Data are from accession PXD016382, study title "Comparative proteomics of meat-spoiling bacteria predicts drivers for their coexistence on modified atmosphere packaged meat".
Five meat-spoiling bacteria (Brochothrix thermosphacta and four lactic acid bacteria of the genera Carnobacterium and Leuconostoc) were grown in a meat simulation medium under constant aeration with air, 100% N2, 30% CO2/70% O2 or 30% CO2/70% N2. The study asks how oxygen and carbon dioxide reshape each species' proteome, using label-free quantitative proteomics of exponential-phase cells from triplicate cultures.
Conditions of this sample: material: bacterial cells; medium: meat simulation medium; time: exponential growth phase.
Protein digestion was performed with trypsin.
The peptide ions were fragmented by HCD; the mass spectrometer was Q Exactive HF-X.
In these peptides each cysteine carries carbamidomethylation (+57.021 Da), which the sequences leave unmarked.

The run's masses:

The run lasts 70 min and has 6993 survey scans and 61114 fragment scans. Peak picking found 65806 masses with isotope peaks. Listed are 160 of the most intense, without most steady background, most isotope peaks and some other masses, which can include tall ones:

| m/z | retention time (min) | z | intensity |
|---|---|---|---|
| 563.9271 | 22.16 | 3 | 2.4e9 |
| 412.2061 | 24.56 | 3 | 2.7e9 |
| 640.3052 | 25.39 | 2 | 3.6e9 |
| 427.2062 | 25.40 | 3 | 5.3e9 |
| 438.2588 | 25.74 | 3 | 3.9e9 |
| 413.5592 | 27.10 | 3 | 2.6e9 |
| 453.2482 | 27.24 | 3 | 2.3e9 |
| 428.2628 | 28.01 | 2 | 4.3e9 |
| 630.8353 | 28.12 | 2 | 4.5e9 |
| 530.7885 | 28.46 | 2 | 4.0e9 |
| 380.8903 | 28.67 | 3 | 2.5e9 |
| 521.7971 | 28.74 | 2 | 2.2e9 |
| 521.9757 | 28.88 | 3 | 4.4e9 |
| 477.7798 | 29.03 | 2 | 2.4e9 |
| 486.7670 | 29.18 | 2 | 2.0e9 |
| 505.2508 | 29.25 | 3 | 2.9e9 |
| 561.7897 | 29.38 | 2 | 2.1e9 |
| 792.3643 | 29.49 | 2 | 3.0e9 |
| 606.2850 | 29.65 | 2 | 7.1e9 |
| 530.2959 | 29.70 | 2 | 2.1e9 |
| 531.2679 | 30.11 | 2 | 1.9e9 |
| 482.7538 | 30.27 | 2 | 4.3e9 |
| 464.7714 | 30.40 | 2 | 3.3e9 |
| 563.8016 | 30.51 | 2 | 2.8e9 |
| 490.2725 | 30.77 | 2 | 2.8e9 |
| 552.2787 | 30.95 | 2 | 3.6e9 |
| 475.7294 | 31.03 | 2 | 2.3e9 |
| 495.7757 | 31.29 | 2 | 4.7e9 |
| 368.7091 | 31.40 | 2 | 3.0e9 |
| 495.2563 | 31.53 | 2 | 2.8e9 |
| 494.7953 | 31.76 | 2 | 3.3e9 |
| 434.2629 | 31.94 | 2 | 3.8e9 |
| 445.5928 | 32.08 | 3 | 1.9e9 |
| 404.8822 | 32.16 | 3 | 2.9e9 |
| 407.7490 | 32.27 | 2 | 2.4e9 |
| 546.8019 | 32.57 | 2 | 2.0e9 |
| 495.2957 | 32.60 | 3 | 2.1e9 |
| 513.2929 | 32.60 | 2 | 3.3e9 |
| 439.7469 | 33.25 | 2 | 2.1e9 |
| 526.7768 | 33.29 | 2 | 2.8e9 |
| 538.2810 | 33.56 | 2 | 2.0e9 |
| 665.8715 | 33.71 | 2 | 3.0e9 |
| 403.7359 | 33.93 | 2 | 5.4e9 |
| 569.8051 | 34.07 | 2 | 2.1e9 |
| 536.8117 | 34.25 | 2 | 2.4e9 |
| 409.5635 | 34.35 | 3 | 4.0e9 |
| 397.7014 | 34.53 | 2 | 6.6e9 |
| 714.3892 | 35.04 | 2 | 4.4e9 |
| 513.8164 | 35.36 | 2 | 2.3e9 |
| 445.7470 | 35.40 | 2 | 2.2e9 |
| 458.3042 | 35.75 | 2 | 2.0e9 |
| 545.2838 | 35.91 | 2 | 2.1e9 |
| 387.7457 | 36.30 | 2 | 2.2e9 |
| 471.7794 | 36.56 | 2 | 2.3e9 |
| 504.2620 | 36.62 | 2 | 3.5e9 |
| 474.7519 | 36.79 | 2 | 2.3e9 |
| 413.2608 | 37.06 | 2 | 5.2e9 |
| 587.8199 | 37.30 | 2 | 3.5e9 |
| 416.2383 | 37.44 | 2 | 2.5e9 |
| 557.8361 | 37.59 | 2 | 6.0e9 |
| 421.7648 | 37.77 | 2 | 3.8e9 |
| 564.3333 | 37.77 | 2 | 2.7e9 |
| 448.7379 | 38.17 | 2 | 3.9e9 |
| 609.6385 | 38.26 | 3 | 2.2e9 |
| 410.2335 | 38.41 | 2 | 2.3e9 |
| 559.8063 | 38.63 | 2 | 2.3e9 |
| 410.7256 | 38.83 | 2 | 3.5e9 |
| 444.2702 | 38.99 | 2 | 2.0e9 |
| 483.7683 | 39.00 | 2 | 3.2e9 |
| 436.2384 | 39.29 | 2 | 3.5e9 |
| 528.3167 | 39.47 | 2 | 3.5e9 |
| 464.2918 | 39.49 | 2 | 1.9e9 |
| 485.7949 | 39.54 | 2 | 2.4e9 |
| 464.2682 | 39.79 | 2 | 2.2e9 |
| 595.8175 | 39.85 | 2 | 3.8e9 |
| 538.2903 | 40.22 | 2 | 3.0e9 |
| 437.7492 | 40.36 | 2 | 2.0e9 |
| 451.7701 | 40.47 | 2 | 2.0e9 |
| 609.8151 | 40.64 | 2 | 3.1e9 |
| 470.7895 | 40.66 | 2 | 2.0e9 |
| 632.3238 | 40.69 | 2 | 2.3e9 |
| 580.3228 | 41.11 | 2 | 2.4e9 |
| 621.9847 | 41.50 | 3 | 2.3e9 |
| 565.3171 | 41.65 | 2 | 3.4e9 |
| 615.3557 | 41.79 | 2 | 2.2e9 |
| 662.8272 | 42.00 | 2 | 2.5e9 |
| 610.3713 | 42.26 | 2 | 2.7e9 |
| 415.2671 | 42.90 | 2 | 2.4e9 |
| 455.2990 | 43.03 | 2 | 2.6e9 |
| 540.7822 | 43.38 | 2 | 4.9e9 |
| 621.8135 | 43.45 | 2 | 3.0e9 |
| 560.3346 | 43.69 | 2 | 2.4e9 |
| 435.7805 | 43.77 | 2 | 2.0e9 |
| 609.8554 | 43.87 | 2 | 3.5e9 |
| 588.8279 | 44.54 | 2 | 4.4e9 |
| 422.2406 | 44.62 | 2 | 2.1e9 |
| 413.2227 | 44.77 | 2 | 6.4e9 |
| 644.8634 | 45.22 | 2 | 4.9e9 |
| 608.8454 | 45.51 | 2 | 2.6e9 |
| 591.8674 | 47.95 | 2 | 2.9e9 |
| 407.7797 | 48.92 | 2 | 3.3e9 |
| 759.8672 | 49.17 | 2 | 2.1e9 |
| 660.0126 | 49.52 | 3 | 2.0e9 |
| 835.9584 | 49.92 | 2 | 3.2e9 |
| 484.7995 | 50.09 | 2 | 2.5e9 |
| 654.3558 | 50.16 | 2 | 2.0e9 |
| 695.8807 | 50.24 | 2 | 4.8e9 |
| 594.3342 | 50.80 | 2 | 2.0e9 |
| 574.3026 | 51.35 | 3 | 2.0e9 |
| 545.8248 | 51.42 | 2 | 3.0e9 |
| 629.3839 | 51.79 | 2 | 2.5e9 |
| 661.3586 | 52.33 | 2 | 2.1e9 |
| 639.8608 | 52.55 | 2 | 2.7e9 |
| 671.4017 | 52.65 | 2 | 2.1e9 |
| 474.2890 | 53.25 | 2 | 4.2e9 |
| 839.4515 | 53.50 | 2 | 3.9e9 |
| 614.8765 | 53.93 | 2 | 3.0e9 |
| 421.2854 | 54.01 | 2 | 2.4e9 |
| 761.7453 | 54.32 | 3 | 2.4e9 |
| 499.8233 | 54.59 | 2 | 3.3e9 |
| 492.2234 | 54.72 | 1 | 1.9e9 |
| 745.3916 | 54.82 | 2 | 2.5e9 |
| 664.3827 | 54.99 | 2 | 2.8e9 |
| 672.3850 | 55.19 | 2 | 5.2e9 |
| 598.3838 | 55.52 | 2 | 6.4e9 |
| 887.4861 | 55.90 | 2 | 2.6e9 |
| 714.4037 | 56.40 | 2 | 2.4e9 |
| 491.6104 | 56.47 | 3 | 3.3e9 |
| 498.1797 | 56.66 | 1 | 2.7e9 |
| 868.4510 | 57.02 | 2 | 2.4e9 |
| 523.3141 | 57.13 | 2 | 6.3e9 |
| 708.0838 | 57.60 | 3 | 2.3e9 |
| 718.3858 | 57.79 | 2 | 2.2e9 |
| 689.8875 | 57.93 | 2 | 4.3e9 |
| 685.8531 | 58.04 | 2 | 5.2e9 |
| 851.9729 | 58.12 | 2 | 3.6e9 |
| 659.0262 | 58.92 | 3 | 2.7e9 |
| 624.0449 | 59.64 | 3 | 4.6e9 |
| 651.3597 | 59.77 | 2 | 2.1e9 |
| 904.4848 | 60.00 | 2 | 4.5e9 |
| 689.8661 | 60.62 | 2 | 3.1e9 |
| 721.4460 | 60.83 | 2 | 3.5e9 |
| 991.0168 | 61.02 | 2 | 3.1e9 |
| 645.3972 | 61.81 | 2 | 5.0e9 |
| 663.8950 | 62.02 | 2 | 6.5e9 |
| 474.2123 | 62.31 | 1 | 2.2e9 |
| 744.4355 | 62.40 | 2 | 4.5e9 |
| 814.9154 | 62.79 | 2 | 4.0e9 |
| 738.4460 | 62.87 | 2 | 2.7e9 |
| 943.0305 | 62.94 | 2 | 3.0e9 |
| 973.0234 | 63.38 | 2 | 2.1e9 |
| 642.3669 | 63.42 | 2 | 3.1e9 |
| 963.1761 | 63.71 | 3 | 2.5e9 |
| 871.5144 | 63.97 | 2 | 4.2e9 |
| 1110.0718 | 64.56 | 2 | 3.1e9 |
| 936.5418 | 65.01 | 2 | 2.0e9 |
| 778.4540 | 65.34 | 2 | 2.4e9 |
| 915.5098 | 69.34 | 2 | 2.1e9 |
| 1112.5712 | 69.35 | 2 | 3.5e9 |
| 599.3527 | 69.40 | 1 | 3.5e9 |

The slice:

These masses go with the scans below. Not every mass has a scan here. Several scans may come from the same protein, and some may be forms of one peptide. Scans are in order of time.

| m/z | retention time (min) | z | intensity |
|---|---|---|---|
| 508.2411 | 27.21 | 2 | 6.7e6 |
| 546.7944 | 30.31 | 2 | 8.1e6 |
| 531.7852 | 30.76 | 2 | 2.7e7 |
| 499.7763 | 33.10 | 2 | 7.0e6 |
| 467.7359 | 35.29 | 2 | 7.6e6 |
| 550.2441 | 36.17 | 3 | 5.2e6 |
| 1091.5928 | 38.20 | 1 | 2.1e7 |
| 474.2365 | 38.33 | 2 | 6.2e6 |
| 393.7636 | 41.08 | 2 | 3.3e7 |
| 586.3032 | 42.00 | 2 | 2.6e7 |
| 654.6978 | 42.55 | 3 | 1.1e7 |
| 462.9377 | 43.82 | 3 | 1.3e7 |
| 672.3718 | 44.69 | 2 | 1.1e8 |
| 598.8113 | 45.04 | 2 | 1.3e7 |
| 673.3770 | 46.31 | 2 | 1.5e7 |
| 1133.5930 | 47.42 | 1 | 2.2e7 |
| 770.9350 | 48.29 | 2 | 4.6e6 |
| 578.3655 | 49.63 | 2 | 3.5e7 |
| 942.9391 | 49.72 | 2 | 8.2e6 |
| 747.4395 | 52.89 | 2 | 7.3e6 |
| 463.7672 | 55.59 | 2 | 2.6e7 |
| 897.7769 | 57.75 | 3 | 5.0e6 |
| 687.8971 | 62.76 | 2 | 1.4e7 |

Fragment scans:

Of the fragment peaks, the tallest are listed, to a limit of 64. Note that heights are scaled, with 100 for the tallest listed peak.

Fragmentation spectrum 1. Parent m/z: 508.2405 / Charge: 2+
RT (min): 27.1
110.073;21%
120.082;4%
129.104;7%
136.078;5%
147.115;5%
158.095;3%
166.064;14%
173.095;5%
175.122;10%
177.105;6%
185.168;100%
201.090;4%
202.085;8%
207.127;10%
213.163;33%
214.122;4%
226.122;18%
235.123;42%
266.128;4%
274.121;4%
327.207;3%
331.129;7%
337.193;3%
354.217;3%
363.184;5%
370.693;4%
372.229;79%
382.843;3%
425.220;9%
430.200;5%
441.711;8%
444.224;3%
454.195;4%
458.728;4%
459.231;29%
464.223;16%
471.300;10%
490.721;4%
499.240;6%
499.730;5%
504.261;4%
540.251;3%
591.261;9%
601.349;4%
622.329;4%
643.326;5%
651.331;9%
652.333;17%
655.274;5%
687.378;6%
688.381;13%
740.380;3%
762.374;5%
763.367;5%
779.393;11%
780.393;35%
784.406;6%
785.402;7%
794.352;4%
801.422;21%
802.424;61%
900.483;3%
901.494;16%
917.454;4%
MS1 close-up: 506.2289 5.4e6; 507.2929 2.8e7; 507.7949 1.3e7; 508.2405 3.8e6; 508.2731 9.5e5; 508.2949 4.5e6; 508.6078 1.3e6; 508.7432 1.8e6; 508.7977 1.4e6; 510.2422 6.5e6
Best candidate: GFRDDYSR
Probability correct: 90%
Interpreted peaks:
* 120.082 = F immonium
* 136.078 = Y immonium
* 158.095 = y1-NH3
* 175.122 = y1
* 177.105 = a2
* 425.220 = y3
* 499.240 = p-H2O++
* 499.730 = p-NH3++
* 540.251 = y4
* 591.261 = b5
* 655.274 = y5
* 794.352 = y6-NH3

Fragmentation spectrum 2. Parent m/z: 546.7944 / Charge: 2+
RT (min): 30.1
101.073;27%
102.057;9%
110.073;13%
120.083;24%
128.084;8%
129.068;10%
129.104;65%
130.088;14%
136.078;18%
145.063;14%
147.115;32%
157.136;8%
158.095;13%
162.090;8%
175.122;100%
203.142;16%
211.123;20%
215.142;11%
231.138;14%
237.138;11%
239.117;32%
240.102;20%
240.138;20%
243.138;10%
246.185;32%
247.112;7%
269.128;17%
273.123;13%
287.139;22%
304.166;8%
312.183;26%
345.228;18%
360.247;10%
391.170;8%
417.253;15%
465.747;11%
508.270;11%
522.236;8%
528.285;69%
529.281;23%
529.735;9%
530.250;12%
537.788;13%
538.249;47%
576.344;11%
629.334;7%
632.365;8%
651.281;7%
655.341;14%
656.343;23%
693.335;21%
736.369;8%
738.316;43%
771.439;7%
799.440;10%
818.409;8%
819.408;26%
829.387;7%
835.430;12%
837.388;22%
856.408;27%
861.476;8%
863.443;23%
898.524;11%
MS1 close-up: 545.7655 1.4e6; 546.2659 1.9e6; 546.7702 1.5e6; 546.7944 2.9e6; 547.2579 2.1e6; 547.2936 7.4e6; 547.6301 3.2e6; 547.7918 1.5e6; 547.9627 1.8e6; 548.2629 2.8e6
Best candidate: EKVDM[Oxidation]IDVK
Probability correct: 90%
Interpreted peaks:
* 102.057 = a1
* 130.088 = y1-NH3
* 147.115 = y1
* 240.138 = b2-H2O
* 246.185 = y2
* 537.788 = p-H2O++
* 736.369 = y6
* 818.409 = y7-NH3
* 829.387 = b7-H2O
* 835.430 = y7

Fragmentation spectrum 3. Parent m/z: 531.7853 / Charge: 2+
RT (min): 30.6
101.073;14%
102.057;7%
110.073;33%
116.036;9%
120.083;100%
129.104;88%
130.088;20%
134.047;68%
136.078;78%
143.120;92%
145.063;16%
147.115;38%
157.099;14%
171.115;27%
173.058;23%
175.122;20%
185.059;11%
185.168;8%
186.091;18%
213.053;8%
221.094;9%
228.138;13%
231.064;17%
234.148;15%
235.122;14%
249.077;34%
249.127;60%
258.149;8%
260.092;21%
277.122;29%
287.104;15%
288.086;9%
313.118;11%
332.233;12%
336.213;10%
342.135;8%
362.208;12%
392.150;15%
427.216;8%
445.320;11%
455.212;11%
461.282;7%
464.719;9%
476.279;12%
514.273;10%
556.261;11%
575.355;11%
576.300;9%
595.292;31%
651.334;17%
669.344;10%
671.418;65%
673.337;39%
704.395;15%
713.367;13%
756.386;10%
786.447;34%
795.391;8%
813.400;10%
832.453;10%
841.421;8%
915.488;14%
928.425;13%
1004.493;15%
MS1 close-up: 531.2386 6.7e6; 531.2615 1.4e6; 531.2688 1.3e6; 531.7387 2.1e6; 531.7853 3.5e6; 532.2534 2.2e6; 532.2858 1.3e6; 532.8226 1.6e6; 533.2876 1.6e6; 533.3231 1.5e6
Best candidate: FEDPEIGKK
Probability correct: 99%
Interpreted peaks:
* 102.057 = E immonium
* 120.083 = F immonium
* 129.104 = y1-H2O
* 130.088 = y1-NH3
* 147.115 = y1
* 249.127 = a2
* 277.122 = b2
* 332.233 = y3
* 336.213 = y6++
* 342.135 = internal-EDP
* 392.150 = b3
* 445.320 = y4
* 671.418 = y6
* 786.447 = y7
* 915.488 = y8
Probably mixed in: DNGAEVIESK, 2+, precursor 531.27. Ions: y2 234.148, b3 287.104, y4 476.279, y6 704.395, y8 832.453

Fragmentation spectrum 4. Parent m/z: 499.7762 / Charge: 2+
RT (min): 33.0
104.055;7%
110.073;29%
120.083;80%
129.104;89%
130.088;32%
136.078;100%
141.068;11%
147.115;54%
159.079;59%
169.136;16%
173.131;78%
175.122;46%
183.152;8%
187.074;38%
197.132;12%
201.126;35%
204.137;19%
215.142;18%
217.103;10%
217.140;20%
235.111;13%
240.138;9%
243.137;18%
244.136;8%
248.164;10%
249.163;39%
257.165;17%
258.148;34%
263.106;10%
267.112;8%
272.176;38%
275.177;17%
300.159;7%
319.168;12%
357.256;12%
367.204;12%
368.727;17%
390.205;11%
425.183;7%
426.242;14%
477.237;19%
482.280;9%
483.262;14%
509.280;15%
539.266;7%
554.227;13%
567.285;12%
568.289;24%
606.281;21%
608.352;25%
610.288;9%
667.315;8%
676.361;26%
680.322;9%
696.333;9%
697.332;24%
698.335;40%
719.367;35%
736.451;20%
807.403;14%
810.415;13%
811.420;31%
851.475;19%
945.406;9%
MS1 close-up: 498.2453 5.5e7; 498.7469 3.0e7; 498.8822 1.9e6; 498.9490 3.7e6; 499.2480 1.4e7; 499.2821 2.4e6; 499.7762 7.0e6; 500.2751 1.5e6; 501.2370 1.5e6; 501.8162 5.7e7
Best candidate: FDKVNFTK
Probability correct: 99%
Interpreted peaks:
* 120.083 = F immonium
* 129.104 = y1-H2O
* 130.088 = y1-NH3
* 147.115 = y1
* 235.111 = a2
* 248.164 = y2
* 263.106 = b2
* 368.727 = y6++
* 426.242 = y7++
* 509.280 = y4
* 608.352 = y5
* 736.451 = y6
* 851.475 = y7

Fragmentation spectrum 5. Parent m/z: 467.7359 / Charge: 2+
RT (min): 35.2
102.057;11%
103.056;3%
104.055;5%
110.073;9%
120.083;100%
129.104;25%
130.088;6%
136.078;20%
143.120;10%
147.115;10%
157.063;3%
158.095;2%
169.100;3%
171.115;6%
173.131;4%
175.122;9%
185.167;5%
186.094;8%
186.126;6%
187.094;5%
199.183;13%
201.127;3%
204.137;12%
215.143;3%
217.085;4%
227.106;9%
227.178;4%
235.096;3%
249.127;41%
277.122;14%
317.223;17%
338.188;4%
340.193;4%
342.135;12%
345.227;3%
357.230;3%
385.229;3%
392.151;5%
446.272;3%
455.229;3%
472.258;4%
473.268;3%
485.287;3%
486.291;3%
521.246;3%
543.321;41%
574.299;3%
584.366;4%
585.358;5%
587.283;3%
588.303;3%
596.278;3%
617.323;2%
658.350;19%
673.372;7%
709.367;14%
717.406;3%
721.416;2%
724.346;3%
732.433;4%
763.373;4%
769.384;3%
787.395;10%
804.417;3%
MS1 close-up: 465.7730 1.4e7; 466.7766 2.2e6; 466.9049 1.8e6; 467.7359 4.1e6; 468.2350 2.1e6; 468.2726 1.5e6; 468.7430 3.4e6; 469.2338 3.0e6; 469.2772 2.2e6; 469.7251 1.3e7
Against scan 3, the neutral mass is about 128.10 Da lighter. Recurring here: scan 3's b2, b3 and y1. Moved by the same mass: that scan's y3 to 204.137 (y2 here), y4 to 317.223 (y3 here), y6 to 543.321 (y5 here), y7 to 658.350 (y6 here), y8 to 787.395 (y7 here).
Best candidate: FEDPEIGK
Probability correct: 99%
Interpreted peaks:
* 102.057 = E immonium
* 120.083 = F immonium
* 129.104 = y1-H2O
* 130.088 = y1-NH3
* 143.120 = internal-IG-CO
* 147.115 = y1
* 171.115 = internal-IG
* 186.126 = y2-H2O
* 204.137 = y2
* 227.106 = internal-PE
* 249.127 = a2
* 277.122 = b2
* 317.223 = y3
* 340.193 = internal-PEI
* 342.135 = internal-EDP
* 392.151 = b3
* 446.272 = y4
* 543.321 = y5
* 658.350 = y6
* 769.384 = y7-H2O
* 787.395 = y7

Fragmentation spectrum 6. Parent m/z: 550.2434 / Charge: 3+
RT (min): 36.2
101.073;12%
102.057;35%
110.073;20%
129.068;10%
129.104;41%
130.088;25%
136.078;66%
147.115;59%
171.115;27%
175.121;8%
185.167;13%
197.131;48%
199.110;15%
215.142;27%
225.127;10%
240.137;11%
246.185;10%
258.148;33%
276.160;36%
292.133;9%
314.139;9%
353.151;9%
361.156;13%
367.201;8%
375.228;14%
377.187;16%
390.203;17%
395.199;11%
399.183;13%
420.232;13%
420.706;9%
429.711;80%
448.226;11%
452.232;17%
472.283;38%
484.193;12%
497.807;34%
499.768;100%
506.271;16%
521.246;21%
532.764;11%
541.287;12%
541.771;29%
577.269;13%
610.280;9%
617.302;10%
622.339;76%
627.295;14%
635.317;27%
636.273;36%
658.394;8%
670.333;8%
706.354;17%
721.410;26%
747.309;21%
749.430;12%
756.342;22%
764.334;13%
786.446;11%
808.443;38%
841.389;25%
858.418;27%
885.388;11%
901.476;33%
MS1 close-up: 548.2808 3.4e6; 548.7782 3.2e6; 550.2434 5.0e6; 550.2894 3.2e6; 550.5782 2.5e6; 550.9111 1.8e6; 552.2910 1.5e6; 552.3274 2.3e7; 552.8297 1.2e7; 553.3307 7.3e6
Best candidate: NFHLDEEQDMNEK
Probability correct: 99%
Interpreted peaks:
* 101.073 = Q immonium
* 102.057 = E immonium
* 110.073 = H immonium
* 129.104 = y1-H2O
* 130.088 = y1-NH3
* 147.115 = y1
* 258.148 = y2-H2O
* 276.160 = y2
* 390.203 = y3
* 399.183 = b3
* 521.246 = y4
* 627.295 = b5
* 636.273 = y5
* 747.309 = y6-NH3
* 756.342 = b6
* 764.334 = y6
* 885.388 = b7
Probably mixed in: AGYSVAVYNR, 2+, precursor 550.29. Ions: b2 129.068, y1 175.121, b3 292.133, y3 452.232, y5 622.339, y6 721.410, y7 808.443

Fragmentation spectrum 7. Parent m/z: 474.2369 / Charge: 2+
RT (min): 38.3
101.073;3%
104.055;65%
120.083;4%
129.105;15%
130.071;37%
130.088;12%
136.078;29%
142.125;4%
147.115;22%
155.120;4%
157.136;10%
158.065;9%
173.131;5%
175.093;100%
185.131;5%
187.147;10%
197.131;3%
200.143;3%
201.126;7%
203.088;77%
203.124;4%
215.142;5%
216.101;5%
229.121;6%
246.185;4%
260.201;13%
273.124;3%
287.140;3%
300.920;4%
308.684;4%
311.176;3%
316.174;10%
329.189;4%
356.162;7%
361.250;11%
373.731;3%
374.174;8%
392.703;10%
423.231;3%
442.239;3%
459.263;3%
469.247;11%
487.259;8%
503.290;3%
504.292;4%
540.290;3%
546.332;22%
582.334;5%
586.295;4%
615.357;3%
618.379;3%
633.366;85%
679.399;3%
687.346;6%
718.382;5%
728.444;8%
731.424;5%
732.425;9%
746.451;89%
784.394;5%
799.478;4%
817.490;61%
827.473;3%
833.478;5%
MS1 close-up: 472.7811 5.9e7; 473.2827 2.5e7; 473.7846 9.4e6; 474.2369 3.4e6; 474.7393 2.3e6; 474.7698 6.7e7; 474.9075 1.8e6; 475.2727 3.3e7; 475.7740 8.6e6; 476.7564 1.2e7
Best candidate: YPTYFEK
Probability correct: 90%
Interpreted peaks:
* 120.083 = F immonium
* 129.105 = y1-H2O
* 130.088 = y1-NH3
* 136.078 = Y immonium
* 147.115 = y1
* 392.703 = y6++
* 423.231 = y3
* 586.295 = y4
* 687.346 = y5
* 784.394 = y6
Probably mixed in: MALSANTLK, 2+, precursor 474.77. Ions: b2 203.088, y2 260.201, b3 316.174, y3 361.250, y5 546.332, y6 633.366, y7 746.451, y8 817.490

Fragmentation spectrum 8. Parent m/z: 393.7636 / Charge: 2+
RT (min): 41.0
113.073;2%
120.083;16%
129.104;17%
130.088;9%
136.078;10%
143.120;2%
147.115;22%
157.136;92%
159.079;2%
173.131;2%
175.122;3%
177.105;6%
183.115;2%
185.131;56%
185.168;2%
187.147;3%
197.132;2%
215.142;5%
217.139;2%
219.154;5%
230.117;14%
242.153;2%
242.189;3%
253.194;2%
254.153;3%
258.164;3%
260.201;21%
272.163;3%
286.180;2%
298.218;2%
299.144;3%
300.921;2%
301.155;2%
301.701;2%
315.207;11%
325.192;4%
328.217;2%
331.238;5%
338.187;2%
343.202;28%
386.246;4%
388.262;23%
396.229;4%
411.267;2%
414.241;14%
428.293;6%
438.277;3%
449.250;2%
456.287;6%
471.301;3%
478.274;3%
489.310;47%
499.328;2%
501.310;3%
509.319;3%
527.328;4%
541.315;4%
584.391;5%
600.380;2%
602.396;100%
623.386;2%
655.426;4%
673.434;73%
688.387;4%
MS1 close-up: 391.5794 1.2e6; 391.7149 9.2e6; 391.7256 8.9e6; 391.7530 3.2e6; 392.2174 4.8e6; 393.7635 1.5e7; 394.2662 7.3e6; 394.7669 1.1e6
Best candidate: LALTGAIK
Probability correct: 99%
Interpreted peaks:
* 129.104 = y1-H2O
* 130.088 = y1-NH3
* 147.115 = y1
* 157.136 = a2
* 159.079 = internal-TG
* 185.131 = b2
* 187.147 = internal-LT-CO
* 197.132 = internal-LT-H2O
* 215.142 = internal-LT
* 230.117 = internal-TGA
* 242.153 = internal-GAI
* 242.189 = y2-H2O
* 254.153 = internal-LTG-H2O
* 260.201 = y2
* 272.163 = internal-LTG
* 286.180 = internal-ALT
* 298.218 = b3
* 301.701 = y6++
* 328.217 = y7-H2O++
* 331.238 = y3
* 343.202 = internal-ALTG
* 388.262 = y4
* 428.293 = a5
* 438.277 = b5-H2O
* 456.287 = b5
* 471.301 = y5-H2O
* 489.310 = y5
* 499.328 = a6
* 509.319 = b6-H2O
* 527.328 = b6
* 584.391 = y6-H2O
* 602.396 = y6
* 655.426 = y7-H2O
* 673.434 = y7

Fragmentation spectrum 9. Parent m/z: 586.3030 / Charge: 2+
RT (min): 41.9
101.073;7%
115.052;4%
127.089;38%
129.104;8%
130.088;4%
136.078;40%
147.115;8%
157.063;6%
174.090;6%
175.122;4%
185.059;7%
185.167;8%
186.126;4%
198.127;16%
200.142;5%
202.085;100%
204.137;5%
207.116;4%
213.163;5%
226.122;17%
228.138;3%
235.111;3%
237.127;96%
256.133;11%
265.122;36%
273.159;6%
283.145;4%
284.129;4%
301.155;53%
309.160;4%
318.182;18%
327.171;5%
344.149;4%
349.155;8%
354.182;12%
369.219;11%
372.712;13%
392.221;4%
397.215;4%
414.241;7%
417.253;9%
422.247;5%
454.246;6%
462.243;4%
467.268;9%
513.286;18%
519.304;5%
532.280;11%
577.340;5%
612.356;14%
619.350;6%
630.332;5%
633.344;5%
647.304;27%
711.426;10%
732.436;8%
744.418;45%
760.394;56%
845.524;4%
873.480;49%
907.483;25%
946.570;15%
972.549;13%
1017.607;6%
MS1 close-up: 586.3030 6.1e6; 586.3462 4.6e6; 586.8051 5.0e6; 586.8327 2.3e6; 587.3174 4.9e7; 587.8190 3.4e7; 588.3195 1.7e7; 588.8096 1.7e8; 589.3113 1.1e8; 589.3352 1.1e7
Best candidate: TYYPQQLMK
Probability correct: 90%
Interpreted peaks:
* 101.073 = Q immonium
* 129.104 = y1-H2O
* 130.088 = y1-NH3
* 136.078 = Y immonium
* 147.115 = y1
* 237.127 = a2
* 265.122 = b2
* 354.182 = internal-PQQ
* 372.712 = y6++
* 454.246 = y7++
* 467.268 = internal-PQQL
* 519.304 = y4
* 630.332 = y5-NH3
* 744.418 = y6
* 907.483 = y7

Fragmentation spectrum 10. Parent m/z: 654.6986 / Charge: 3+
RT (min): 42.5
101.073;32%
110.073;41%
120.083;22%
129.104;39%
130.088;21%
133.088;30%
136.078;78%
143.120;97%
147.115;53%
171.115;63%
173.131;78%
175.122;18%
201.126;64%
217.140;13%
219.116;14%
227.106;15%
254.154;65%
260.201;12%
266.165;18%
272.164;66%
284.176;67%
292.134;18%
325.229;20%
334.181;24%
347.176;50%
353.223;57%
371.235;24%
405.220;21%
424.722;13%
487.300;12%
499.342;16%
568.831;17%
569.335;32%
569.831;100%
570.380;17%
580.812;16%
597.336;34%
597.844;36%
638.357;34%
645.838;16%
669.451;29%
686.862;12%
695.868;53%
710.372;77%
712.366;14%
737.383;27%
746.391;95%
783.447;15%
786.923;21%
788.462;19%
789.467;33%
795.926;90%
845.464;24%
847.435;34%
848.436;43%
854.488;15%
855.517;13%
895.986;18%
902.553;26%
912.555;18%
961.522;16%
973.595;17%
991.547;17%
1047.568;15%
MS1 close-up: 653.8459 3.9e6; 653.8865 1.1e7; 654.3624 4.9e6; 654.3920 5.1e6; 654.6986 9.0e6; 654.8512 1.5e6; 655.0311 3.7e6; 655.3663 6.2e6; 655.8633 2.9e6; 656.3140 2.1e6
Best candidate: GITVVTN[Deamidated]GVQHASLLADHK isolated at M+1
Probability correct: 90%
Interpreted peaks:
* 101.073 = Q immonium
* 110.073 = H immonium
* 129.104 = y1-H2O
* 130.088 = y1-NH3
* 143.120 = a2
* 147.115 = y1
* 171.115 = b2
* 173.131 = internal-TV-CO
* 201.126 = internal-TV
* 254.154 = b3-H2O
* 266.165 = y2-H2O
* 272.164 = b3
* 284.176 = y2
* 353.223 = b4-H2O
* 371.235 = b4
* 580.812 = b12-H2O++
* 638.357 = y12++
* 686.862 = y13-H2O++
* 695.868 = y13++
* 737.383 = y14-H2O++
* 746.391 = y14++
* 783.447 = y7
* 786.923 = y15-H2O++
* 795.926 = y15++
* 845.464 = y16++
* 854.488 = y8
* 895.986 = y17++
* 991.547 = y9

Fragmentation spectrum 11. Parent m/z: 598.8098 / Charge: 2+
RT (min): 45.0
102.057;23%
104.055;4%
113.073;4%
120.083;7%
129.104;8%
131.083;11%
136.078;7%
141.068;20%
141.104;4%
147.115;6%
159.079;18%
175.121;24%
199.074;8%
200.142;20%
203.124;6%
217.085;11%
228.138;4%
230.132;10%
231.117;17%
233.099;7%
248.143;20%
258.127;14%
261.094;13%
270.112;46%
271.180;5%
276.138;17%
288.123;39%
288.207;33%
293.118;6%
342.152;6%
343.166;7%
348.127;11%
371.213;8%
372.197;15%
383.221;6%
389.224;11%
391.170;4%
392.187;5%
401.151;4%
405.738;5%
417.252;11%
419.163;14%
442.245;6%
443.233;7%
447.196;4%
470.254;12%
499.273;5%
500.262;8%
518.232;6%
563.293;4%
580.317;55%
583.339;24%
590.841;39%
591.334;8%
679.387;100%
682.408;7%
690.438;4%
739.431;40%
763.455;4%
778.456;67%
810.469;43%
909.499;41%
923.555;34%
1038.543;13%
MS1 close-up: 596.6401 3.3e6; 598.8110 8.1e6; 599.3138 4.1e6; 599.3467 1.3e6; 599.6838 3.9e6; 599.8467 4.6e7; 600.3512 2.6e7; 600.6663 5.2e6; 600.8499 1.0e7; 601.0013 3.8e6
Best candidate: ASEMVVYEIR
Probability correct: 99%
Interpreted peaks:
* 102.057 = E immonium
* 104.055 = M immonium
* 131.083 = a2
* 136.078 = Y immonium
* 141.068 = b2-H2O
* 159.079 = b2
* 175.121 = y1
* 199.074 = internal-SE-H2O
* 203.124 = internal-MV-CO
* 217.085 = internal-SE
* 231.117 = internal-MV
* 233.099 = internal-EM-CO
* 261.094 = internal-EM
* 270.112 = b3-H2O
* 271.180 = y2-NH3
* 288.123 = b3
* 288.207 = y2
* 293.118 = internal-YE
* 348.127 = internal-SEM
* 391.170 = a4
* 392.187 = internal-VYE
* 401.151 = b4-H2O
* 417.252 = y3
* 419.163 = b4
* 447.196 = internal-SEMV
* 518.232 = b5
* 563.293 = y9++
* 580.317 = y4
* 679.387 = y5
* 778.456 = y6
* 909.499 = y7
* 1038.543 = y8

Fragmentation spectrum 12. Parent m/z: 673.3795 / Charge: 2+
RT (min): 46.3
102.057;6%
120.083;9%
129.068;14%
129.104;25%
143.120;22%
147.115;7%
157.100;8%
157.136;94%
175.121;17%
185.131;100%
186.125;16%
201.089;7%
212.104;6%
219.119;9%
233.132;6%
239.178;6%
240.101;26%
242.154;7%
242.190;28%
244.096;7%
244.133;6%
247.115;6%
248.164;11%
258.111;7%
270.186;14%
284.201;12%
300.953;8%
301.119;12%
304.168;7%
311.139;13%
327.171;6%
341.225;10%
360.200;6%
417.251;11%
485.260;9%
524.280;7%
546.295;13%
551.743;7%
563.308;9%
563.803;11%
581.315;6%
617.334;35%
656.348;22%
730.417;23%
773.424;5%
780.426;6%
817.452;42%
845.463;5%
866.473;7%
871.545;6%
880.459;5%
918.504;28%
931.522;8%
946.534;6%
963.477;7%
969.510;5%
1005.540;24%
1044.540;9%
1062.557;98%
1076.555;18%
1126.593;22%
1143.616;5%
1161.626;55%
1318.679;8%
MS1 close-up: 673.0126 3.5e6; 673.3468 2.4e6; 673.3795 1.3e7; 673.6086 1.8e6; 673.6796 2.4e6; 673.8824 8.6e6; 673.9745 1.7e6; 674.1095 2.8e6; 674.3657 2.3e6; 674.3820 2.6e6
Best candidate: AIVGSTSLAEIER
Probability correct: 99%
Interpreted peaks:
* 102.057 = E immonium
* 129.104 = internal-VG-CO
* 157.100 = internal-VG
* 157.136 = a2
* 175.121 = y1
* 185.131 = b2
* 201.089 = internal-AE
* 244.133 = internal-VGS
* 270.186 = internal-IVG
* 284.201 = b3
* 304.168 = y2
* 341.225 = b4
* 417.251 = y3
* 546.295 = y4
* 581.315 = y11++
* 617.334 = y5
* 730.417 = y6
* 817.452 = y7
* 918.504 = y8
* 1005.540 = y9
* 1044.540 = y10-H2O
* 1062.557 = y10
* 1143.616 = y11-H2O
* 1161.626 = y11

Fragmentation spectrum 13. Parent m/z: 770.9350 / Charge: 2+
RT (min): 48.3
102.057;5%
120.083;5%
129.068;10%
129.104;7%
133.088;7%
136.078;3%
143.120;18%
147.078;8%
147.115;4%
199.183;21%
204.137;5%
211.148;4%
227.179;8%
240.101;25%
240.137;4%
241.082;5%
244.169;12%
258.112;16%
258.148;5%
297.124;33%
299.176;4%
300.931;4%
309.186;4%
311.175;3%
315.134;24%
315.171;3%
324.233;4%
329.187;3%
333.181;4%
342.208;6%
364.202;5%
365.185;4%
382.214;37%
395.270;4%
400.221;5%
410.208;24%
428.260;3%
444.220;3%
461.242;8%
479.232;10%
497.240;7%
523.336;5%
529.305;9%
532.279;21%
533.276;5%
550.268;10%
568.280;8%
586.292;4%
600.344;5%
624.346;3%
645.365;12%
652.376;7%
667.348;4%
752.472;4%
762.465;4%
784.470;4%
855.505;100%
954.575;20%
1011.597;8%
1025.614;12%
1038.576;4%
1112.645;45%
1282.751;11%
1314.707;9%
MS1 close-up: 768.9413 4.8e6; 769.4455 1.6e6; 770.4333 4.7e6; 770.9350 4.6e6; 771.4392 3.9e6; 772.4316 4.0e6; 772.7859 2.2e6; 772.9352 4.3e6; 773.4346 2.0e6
Best candidate: EQGISAVPIIAQEGK isolated at M+1
Probability correct: 99%
Interpreted peaks:
* 102.057 = a1
* 129.104 = y1-H2O
* 147.115 = y1
* 199.183 = internal-II-CO
* 204.137 = y2
* 211.148 = internal-PI
* 227.179 = internal-II
* 240.101 = b2-H2O
* 240.137 = internal-GIS-H2O
* 241.082 = b2-NH3
* 258.112 = b2
* 258.148 = internal-GIS
* 297.124 = b3-H2O
* 299.176 = internal-QGI
* 315.134 = b3
* 315.171 = y3-H2O
* 324.233 = internal-PII
* 329.187 = internal-GISA
* 333.181 = y3
* 395.270 = internal-PIIA
* 410.208 = b4-H2O
* 428.260 = y8++
* 461.242 = y4
* 497.240 = b5-H2O
* 532.279 = y5
* 568.280 = b6-H2O
* 586.292 = b6
* 645.365 = y6
* 652.376 = internal-PIIAQE
* 667.348 = b7-H2O
* 855.505 = y8
* 954.575 = y9
* 1025.614 = y10
* 1112.645 = y11
* 1282.751 = y13

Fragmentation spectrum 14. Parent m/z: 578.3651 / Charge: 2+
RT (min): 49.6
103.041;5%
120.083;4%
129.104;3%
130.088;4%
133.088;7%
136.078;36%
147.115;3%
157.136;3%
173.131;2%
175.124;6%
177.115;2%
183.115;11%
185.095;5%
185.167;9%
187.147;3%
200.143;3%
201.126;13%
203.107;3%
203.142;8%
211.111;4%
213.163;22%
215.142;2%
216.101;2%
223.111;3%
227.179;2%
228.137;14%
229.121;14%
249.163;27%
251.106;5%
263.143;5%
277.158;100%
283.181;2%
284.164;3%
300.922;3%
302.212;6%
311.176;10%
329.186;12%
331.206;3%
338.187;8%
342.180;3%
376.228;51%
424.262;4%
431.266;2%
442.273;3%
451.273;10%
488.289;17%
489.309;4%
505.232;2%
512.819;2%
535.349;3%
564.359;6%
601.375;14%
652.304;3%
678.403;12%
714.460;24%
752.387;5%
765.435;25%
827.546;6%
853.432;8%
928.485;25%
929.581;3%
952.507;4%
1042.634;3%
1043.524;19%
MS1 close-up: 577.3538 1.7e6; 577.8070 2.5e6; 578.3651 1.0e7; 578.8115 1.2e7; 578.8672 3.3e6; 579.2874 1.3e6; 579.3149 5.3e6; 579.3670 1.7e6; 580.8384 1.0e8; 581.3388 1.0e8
Best candidate: INTILIGGNLK
Probability correct: 99%
Interpreted peaks:
* 129.104 = y1-H2O
* 130.088 = y1-NH3
* 147.115 = y1
* 200.143 = a2
* 211.111 = b2-NH3
* 228.137 = b2
* 311.176 = b3-H2O
* 329.186 = b3
* 424.262 = b4-H2O
* 431.266 = y4
* 442.273 = b4
* 488.289 = y5
* 512.819 = y10-H2O++
* 601.375 = y6
* 714.460 = y7
* 827.546 = y8
* 1042.634 = y10

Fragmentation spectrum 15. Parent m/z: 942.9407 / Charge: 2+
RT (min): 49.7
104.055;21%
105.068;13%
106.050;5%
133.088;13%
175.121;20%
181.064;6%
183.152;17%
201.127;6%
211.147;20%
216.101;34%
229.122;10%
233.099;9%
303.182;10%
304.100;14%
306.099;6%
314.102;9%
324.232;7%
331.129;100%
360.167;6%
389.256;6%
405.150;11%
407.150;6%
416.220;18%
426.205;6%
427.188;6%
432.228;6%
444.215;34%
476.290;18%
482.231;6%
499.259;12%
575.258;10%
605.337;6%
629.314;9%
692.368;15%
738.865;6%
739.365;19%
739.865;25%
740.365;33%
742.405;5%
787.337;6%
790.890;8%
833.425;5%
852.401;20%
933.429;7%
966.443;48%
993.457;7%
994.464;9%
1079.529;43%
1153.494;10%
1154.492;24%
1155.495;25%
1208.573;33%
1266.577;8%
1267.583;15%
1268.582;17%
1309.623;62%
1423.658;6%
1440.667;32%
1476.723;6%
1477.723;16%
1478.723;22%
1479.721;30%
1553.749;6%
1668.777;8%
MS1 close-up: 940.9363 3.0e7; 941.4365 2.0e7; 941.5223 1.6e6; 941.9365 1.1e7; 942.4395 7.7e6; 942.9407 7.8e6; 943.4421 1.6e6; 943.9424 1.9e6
Best candidate: SQDLMTELNCSESTIR isolated at M+1
Probability correct: 99%
Interpreted peaks:
* 104.055 = M immonium
* 175.121 = y1
* 201.127 = internal-DL-CO
* 216.101 = b2
* 229.122 = internal-DL
* 233.099 = internal-MT
* 314.102 = b3-NH3
* 331.129 = b3
* 360.167 = internal-DLM
* 389.256 = y3
* 416.220 = a4
* 426.205 = b4-H2O
* 427.188 = b4-NH3
* 444.215 = b4
* 476.290 = y4
* 575.258 = b5
* 605.337 = y5
* 692.368 = y6
* 787.337 = b7-H2O
* 852.401 = y7
* 933.429 = p-H2O++
* 966.443 = y8
* 1079.529 = y9
* 1208.573 = y10
* 1309.623 = y11
* 1440.667 = y12
* 1553.749 = y13
* 1668.777 = y14

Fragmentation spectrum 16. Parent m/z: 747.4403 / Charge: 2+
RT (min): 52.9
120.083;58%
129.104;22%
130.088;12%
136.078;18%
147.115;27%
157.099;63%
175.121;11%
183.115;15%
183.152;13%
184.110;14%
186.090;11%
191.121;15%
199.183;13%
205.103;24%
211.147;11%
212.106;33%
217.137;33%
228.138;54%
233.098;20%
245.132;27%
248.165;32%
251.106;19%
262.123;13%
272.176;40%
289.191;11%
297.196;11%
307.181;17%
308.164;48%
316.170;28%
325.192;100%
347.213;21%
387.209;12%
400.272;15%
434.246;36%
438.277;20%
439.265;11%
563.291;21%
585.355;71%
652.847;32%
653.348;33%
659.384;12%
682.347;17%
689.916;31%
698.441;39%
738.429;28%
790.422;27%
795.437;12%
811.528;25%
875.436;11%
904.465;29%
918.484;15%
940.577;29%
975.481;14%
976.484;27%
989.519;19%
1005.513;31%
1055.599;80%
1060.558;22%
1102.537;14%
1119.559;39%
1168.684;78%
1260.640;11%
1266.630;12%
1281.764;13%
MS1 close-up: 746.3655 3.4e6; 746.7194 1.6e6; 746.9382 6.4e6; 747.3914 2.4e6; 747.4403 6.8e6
Best candidate: NPILDELIGQKPR isolated at M+1
Probability correct: 99%
Interpreted peaks:
* 175.121 = y1
* 183.152 = internal-PI-CO
* 184.110 = a2
* 186.090 = internal-GQ
* 211.147 = internal-PI
* 212.106 = b2
* 272.176 = y2
* 297.196 = a3
* 307.181 = b3-H2O
* 308.164 = b3-NH3
* 325.192 = b3
* 400.272 = y3
* 438.277 = b4
* 439.265 = internal-PILD
* 585.355 = y5
* 682.347 = b6
* 689.916 = y12++
* 698.441 = y6
* 738.429 = p-NH3++
* 795.437 = b7
* 811.528 = y7
* 940.577 = y8
* 1055.599 = y9
* 1168.684 = y10
* 1281.764 = y11

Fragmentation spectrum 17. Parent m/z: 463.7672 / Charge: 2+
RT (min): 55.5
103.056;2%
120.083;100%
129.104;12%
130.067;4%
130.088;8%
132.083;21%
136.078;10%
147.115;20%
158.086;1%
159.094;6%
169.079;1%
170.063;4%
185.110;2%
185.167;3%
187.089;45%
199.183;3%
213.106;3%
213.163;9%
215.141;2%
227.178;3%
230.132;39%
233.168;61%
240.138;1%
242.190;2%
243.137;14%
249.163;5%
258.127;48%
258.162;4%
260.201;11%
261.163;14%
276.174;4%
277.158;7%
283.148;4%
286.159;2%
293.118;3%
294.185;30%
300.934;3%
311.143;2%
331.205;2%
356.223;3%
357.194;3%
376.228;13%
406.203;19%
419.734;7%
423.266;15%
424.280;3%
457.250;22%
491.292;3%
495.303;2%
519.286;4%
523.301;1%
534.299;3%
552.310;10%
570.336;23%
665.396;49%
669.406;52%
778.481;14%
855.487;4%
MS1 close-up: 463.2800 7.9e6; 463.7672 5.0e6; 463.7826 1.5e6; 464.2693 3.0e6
Best candidate: AWVLYFK
Probability correct: 99%
Interpreted peaks:
* 120.083 = F immonium
* 129.104 = y1-H2O
* 130.088 = y1-NH3
* 136.078 = Y immonium
* 147.115 = y1
* 159.094 = W immonium
* 185.167 = internal-VL-CO
* 213.163 = internal-VL
* 230.132 = a2
* 258.127 = b2
* 258.162 = internal-WV-CO
* 276.174 = y2-H2O
* 277.158 = y2-NH3
* 283.148 = internal-YF-CO
* 286.159 = internal-WV
* 294.185 = y2
* 311.143 = internal-YF
* 357.194 = b3
* 376.228 = internal-VLY
* 419.734 = y6-NH3++
* 457.250 = y3
* 523.301 = internal-VLYF
* 570.336 = y4
* 669.406 = y5
* 855.487 = y6
Probably mixed in: FLLEYLK, 2+, precursor 463.28. Ions: y2 260.201, b2 261.163, y3 423.266, y4 552.310, y5 665.396, y6 778.481

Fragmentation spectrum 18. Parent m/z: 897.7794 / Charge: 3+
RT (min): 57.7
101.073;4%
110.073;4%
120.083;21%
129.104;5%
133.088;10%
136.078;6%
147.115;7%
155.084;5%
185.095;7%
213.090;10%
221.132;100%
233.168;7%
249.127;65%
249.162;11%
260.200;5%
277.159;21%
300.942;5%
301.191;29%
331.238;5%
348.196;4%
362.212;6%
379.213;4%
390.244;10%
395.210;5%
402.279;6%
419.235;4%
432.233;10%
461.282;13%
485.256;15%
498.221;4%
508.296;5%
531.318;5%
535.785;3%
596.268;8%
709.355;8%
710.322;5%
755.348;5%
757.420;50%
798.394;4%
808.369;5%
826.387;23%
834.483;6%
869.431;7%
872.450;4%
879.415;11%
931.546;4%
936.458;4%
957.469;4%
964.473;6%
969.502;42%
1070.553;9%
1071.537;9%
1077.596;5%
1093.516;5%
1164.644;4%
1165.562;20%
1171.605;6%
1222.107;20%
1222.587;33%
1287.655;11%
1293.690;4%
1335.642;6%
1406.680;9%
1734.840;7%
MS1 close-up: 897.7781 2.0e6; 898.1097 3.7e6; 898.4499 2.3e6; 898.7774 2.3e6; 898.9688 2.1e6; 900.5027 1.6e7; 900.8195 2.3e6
Best candidate: TFLGMNGVHPDFGFTTPDPEEAALK
Probability correct: 99%
Interpreted peaks:
* 110.073 = H immonium
* 120.083 = F immonium
* 129.104 = y1-H2O
* 147.115 = y1
* 185.095 = internal-PD-CO
* 213.090 = internal-PD
* 221.132 = a2
* 249.127 = b2
* 260.200 = y2
* 331.238 = y3
* 362.212 = b3
* 379.213 = y7++
* 402.279 = y4
* 419.235 = b4
* 485.256 = y9++
* 531.318 = y5
* 535.785 = y10++
* 757.420 = y7
* 872.450 = y8
* 936.458 = y17++
* 957.469 = b9
* 969.502 = y9
* 1070.553 = y10
* 1071.537 = y20++
* 1165.562 = y22++
* 1171.605 = y11
* 1222.107 = y23++
* 1734.840 = y16
Probably mixed in: YLIAIEEGNFDVMPGK, 2+, precursor 898.46. Ions: b2 277.159, y3 301.191, b3 390.244, y4 432.233, b4 461.282, y9 964.473, y10 1093.516, y12 1335.642, y13 1406.680

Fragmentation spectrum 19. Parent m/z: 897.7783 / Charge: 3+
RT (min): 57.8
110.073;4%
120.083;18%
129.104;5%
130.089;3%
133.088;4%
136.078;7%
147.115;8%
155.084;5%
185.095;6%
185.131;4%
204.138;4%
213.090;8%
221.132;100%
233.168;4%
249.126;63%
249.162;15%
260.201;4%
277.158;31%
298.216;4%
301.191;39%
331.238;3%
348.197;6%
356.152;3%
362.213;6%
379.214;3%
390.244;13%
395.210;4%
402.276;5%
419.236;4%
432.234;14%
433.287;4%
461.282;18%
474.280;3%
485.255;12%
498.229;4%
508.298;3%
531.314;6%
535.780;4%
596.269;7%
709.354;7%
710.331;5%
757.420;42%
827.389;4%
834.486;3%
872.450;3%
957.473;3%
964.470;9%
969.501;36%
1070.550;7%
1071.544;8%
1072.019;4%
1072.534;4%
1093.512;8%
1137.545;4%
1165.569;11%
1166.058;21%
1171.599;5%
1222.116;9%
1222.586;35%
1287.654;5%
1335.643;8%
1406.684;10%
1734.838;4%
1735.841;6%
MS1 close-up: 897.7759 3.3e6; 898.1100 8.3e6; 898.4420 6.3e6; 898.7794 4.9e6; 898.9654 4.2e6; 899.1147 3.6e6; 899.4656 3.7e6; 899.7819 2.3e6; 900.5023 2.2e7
Same precursor as scan 18 and at about the same time. Shared peaks include that scan's y7++, y8, y9, y9++, y10, y10++, y11 and y16.
Best candidate: TFLGMNGVHPDFGFTTPDPEEAALK
Probability correct: 99%
Interpreted peaks:
* 110.073 = H immonium
* 120.083 = F immonium
* 129.104 = y1-H2O
* 130.089 = y1-NH3
* 147.115 = y1
* 185.095 = internal-PD-CO
* 185.131 = internal-AL
* 213.090 = internal-PD
* 221.132 = a2
* 249.126 = b2
* 260.201 = y2
* 331.238 = y3
* 356.152 = internal-PEE
* 362.213 = b3
* 379.214 = y7++
* 402.276 = y4
* 419.236 = b4
* 485.255 = y9++
* 498.229 = internal-PEEAA
* 535.780 = y10++
* 757.420 = y7
* 872.450 = y8
* 957.473 = b9
* 969.501 = y9
* 1070.550 = y10
* 1071.544 = y10 isotope
* 1171.599 = y11
* 1734.838 = y16
* 1735.841 = y16 isotope
Probably mixed in: YLIAIEEGNFDVMPGK, 2+, precursor 898.46. Ions: y2 204.138, b2 277.158, y3 301.191, b3 390.244, y4 432.234, b4 461.282, y9 964.470, y10 1093.512, y12 1335.643, y13 1406.684

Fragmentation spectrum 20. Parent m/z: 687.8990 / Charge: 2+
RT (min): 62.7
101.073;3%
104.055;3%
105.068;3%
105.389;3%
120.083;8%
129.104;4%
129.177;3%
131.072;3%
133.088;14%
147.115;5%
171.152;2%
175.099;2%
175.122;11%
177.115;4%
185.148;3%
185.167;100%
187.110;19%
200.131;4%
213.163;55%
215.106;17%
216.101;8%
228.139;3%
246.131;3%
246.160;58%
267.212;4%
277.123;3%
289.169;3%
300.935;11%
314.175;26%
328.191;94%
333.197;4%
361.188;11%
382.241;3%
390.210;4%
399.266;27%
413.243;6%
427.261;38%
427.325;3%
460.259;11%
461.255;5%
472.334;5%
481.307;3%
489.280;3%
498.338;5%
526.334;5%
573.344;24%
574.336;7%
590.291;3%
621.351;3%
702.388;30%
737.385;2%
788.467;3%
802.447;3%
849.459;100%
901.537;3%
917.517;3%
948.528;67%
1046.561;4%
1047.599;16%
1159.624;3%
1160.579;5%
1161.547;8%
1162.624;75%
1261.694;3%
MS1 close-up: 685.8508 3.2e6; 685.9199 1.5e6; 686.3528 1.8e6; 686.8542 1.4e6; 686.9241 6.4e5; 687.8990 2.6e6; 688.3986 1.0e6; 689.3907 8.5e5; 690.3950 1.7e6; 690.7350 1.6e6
Best candidate: LVDVVFELVDAR
Probability correct: 90%
Interpreted peaks:
* 120.083 = F immonium
* 175.122 = y1
* 185.167 = a2
* 187.110 = internal-VD-CO
* 213.163 = b2
* 215.106 = internal-VD
* 246.160 = y2
* 277.123 = internal-FE
* 314.175 = internal-VDV
* 328.191 = b3
* 361.188 = y3
* 390.210 = internal-FEL
* 399.266 = a4
* 413.243 = internal-VDVV
* 427.261 = b4
* 460.259 = y4
* 489.280 = internal-VFEL
* 498.338 = a5
* 526.334 = b5
* 573.344 = y5
* 702.388 = y6
* 802.447 = b7
* 849.459 = y7
* 948.528 = y8
* 1047.599 = y9
* 1162.624 = y10
* 1261.694 = y11

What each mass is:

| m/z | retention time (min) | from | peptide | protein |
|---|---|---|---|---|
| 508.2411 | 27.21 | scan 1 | GFRDDYSR | ylqF |
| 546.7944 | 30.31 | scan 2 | EKVDM[Oxidation]IDVK | Uncharacterized protein (A0A2R8A021) |
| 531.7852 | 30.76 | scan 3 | FEDPEIGKK | ylqF |
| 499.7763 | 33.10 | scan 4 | FDKVNFTK | DeoR/GlpR family DNA-binding transcription regulator (A0A2R7ZZK6) |
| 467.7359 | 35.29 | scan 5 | FEDPEIGK | ylqF |
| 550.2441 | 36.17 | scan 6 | NFHLDEEQDMNEK | DeoR/GlpR family DNA-binding transcription regulator (A0A2R7ZZK6) |
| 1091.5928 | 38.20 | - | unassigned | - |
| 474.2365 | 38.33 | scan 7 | YPTYFEK | DeoR/GlpR family DNA-binding transcription regulator (A0A2R7ZZK6) |
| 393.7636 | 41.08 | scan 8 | LALTGAIK | ylqF |
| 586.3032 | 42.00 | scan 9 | TYYPQQLMK | ylqF |
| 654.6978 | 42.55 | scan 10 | GITVVTN[Deamidated]GVQHASLLADHK isolated at M+1 | DeoR/GlpR family DNA-binding transcription regulator (A0A2R7ZZK6) |
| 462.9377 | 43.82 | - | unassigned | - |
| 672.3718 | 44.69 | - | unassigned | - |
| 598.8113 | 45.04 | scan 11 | ASEMVVYEIR | ylqF |
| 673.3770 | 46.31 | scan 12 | AIVGSTSLAEIER | DeoR/GlpR family DNA-binding transcription regulator (A0A2R7ZZK6) |
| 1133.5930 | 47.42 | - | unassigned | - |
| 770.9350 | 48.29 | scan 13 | EQGISAVPIIAQEGK isolated at M+1 | ylqF |
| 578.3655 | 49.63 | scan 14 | INTILIGGNLK | DeoR/GlpR family DNA-binding transcription regulator (A0A2R7ZZK6) |
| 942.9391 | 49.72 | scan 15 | SQDLMTELNCSESTIR isolated at M+1 | DeoR/GlpR family DNA-binding transcription regulator (A0A2R7ZZK6) |
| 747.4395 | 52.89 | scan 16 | NPILDELIGQKPR isolated at M+1 | ylqF |
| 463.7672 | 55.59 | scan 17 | AWVLYFK | ylqF |
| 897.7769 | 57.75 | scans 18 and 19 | TFLGMNGVHPDFGFTTPDPEEAALK | DeoR/GlpR family DNA-binding transcription regulator (A0A2R7ZZK6) |
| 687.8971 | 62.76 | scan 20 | LVDVVFELVDAR | ylqF |

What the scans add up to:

- Scans 1, 3, 5, 8, 9, 11, 13, 16, 17 and 20: 10 peptides of Ribosome biogenesis GTPase A (ylqF, A0A2R8A0Z3). These scans cover residues 23-34, 41-53, 70-91, 180-196, 215-223 and 248-265 of its 287 residues.
- Scans 4, 6, 7, 10, 12, 14, 15, 18 and 19: 8 peptides of DeoR/GlpR family DNA-binding transcription regulator (CKN69_07605, A0A2R7ZZK6). These scans cover residues 22-37, 59-71, 115-144, 149-161, 167-191, 210-217 and 236-242 of its 250 residues.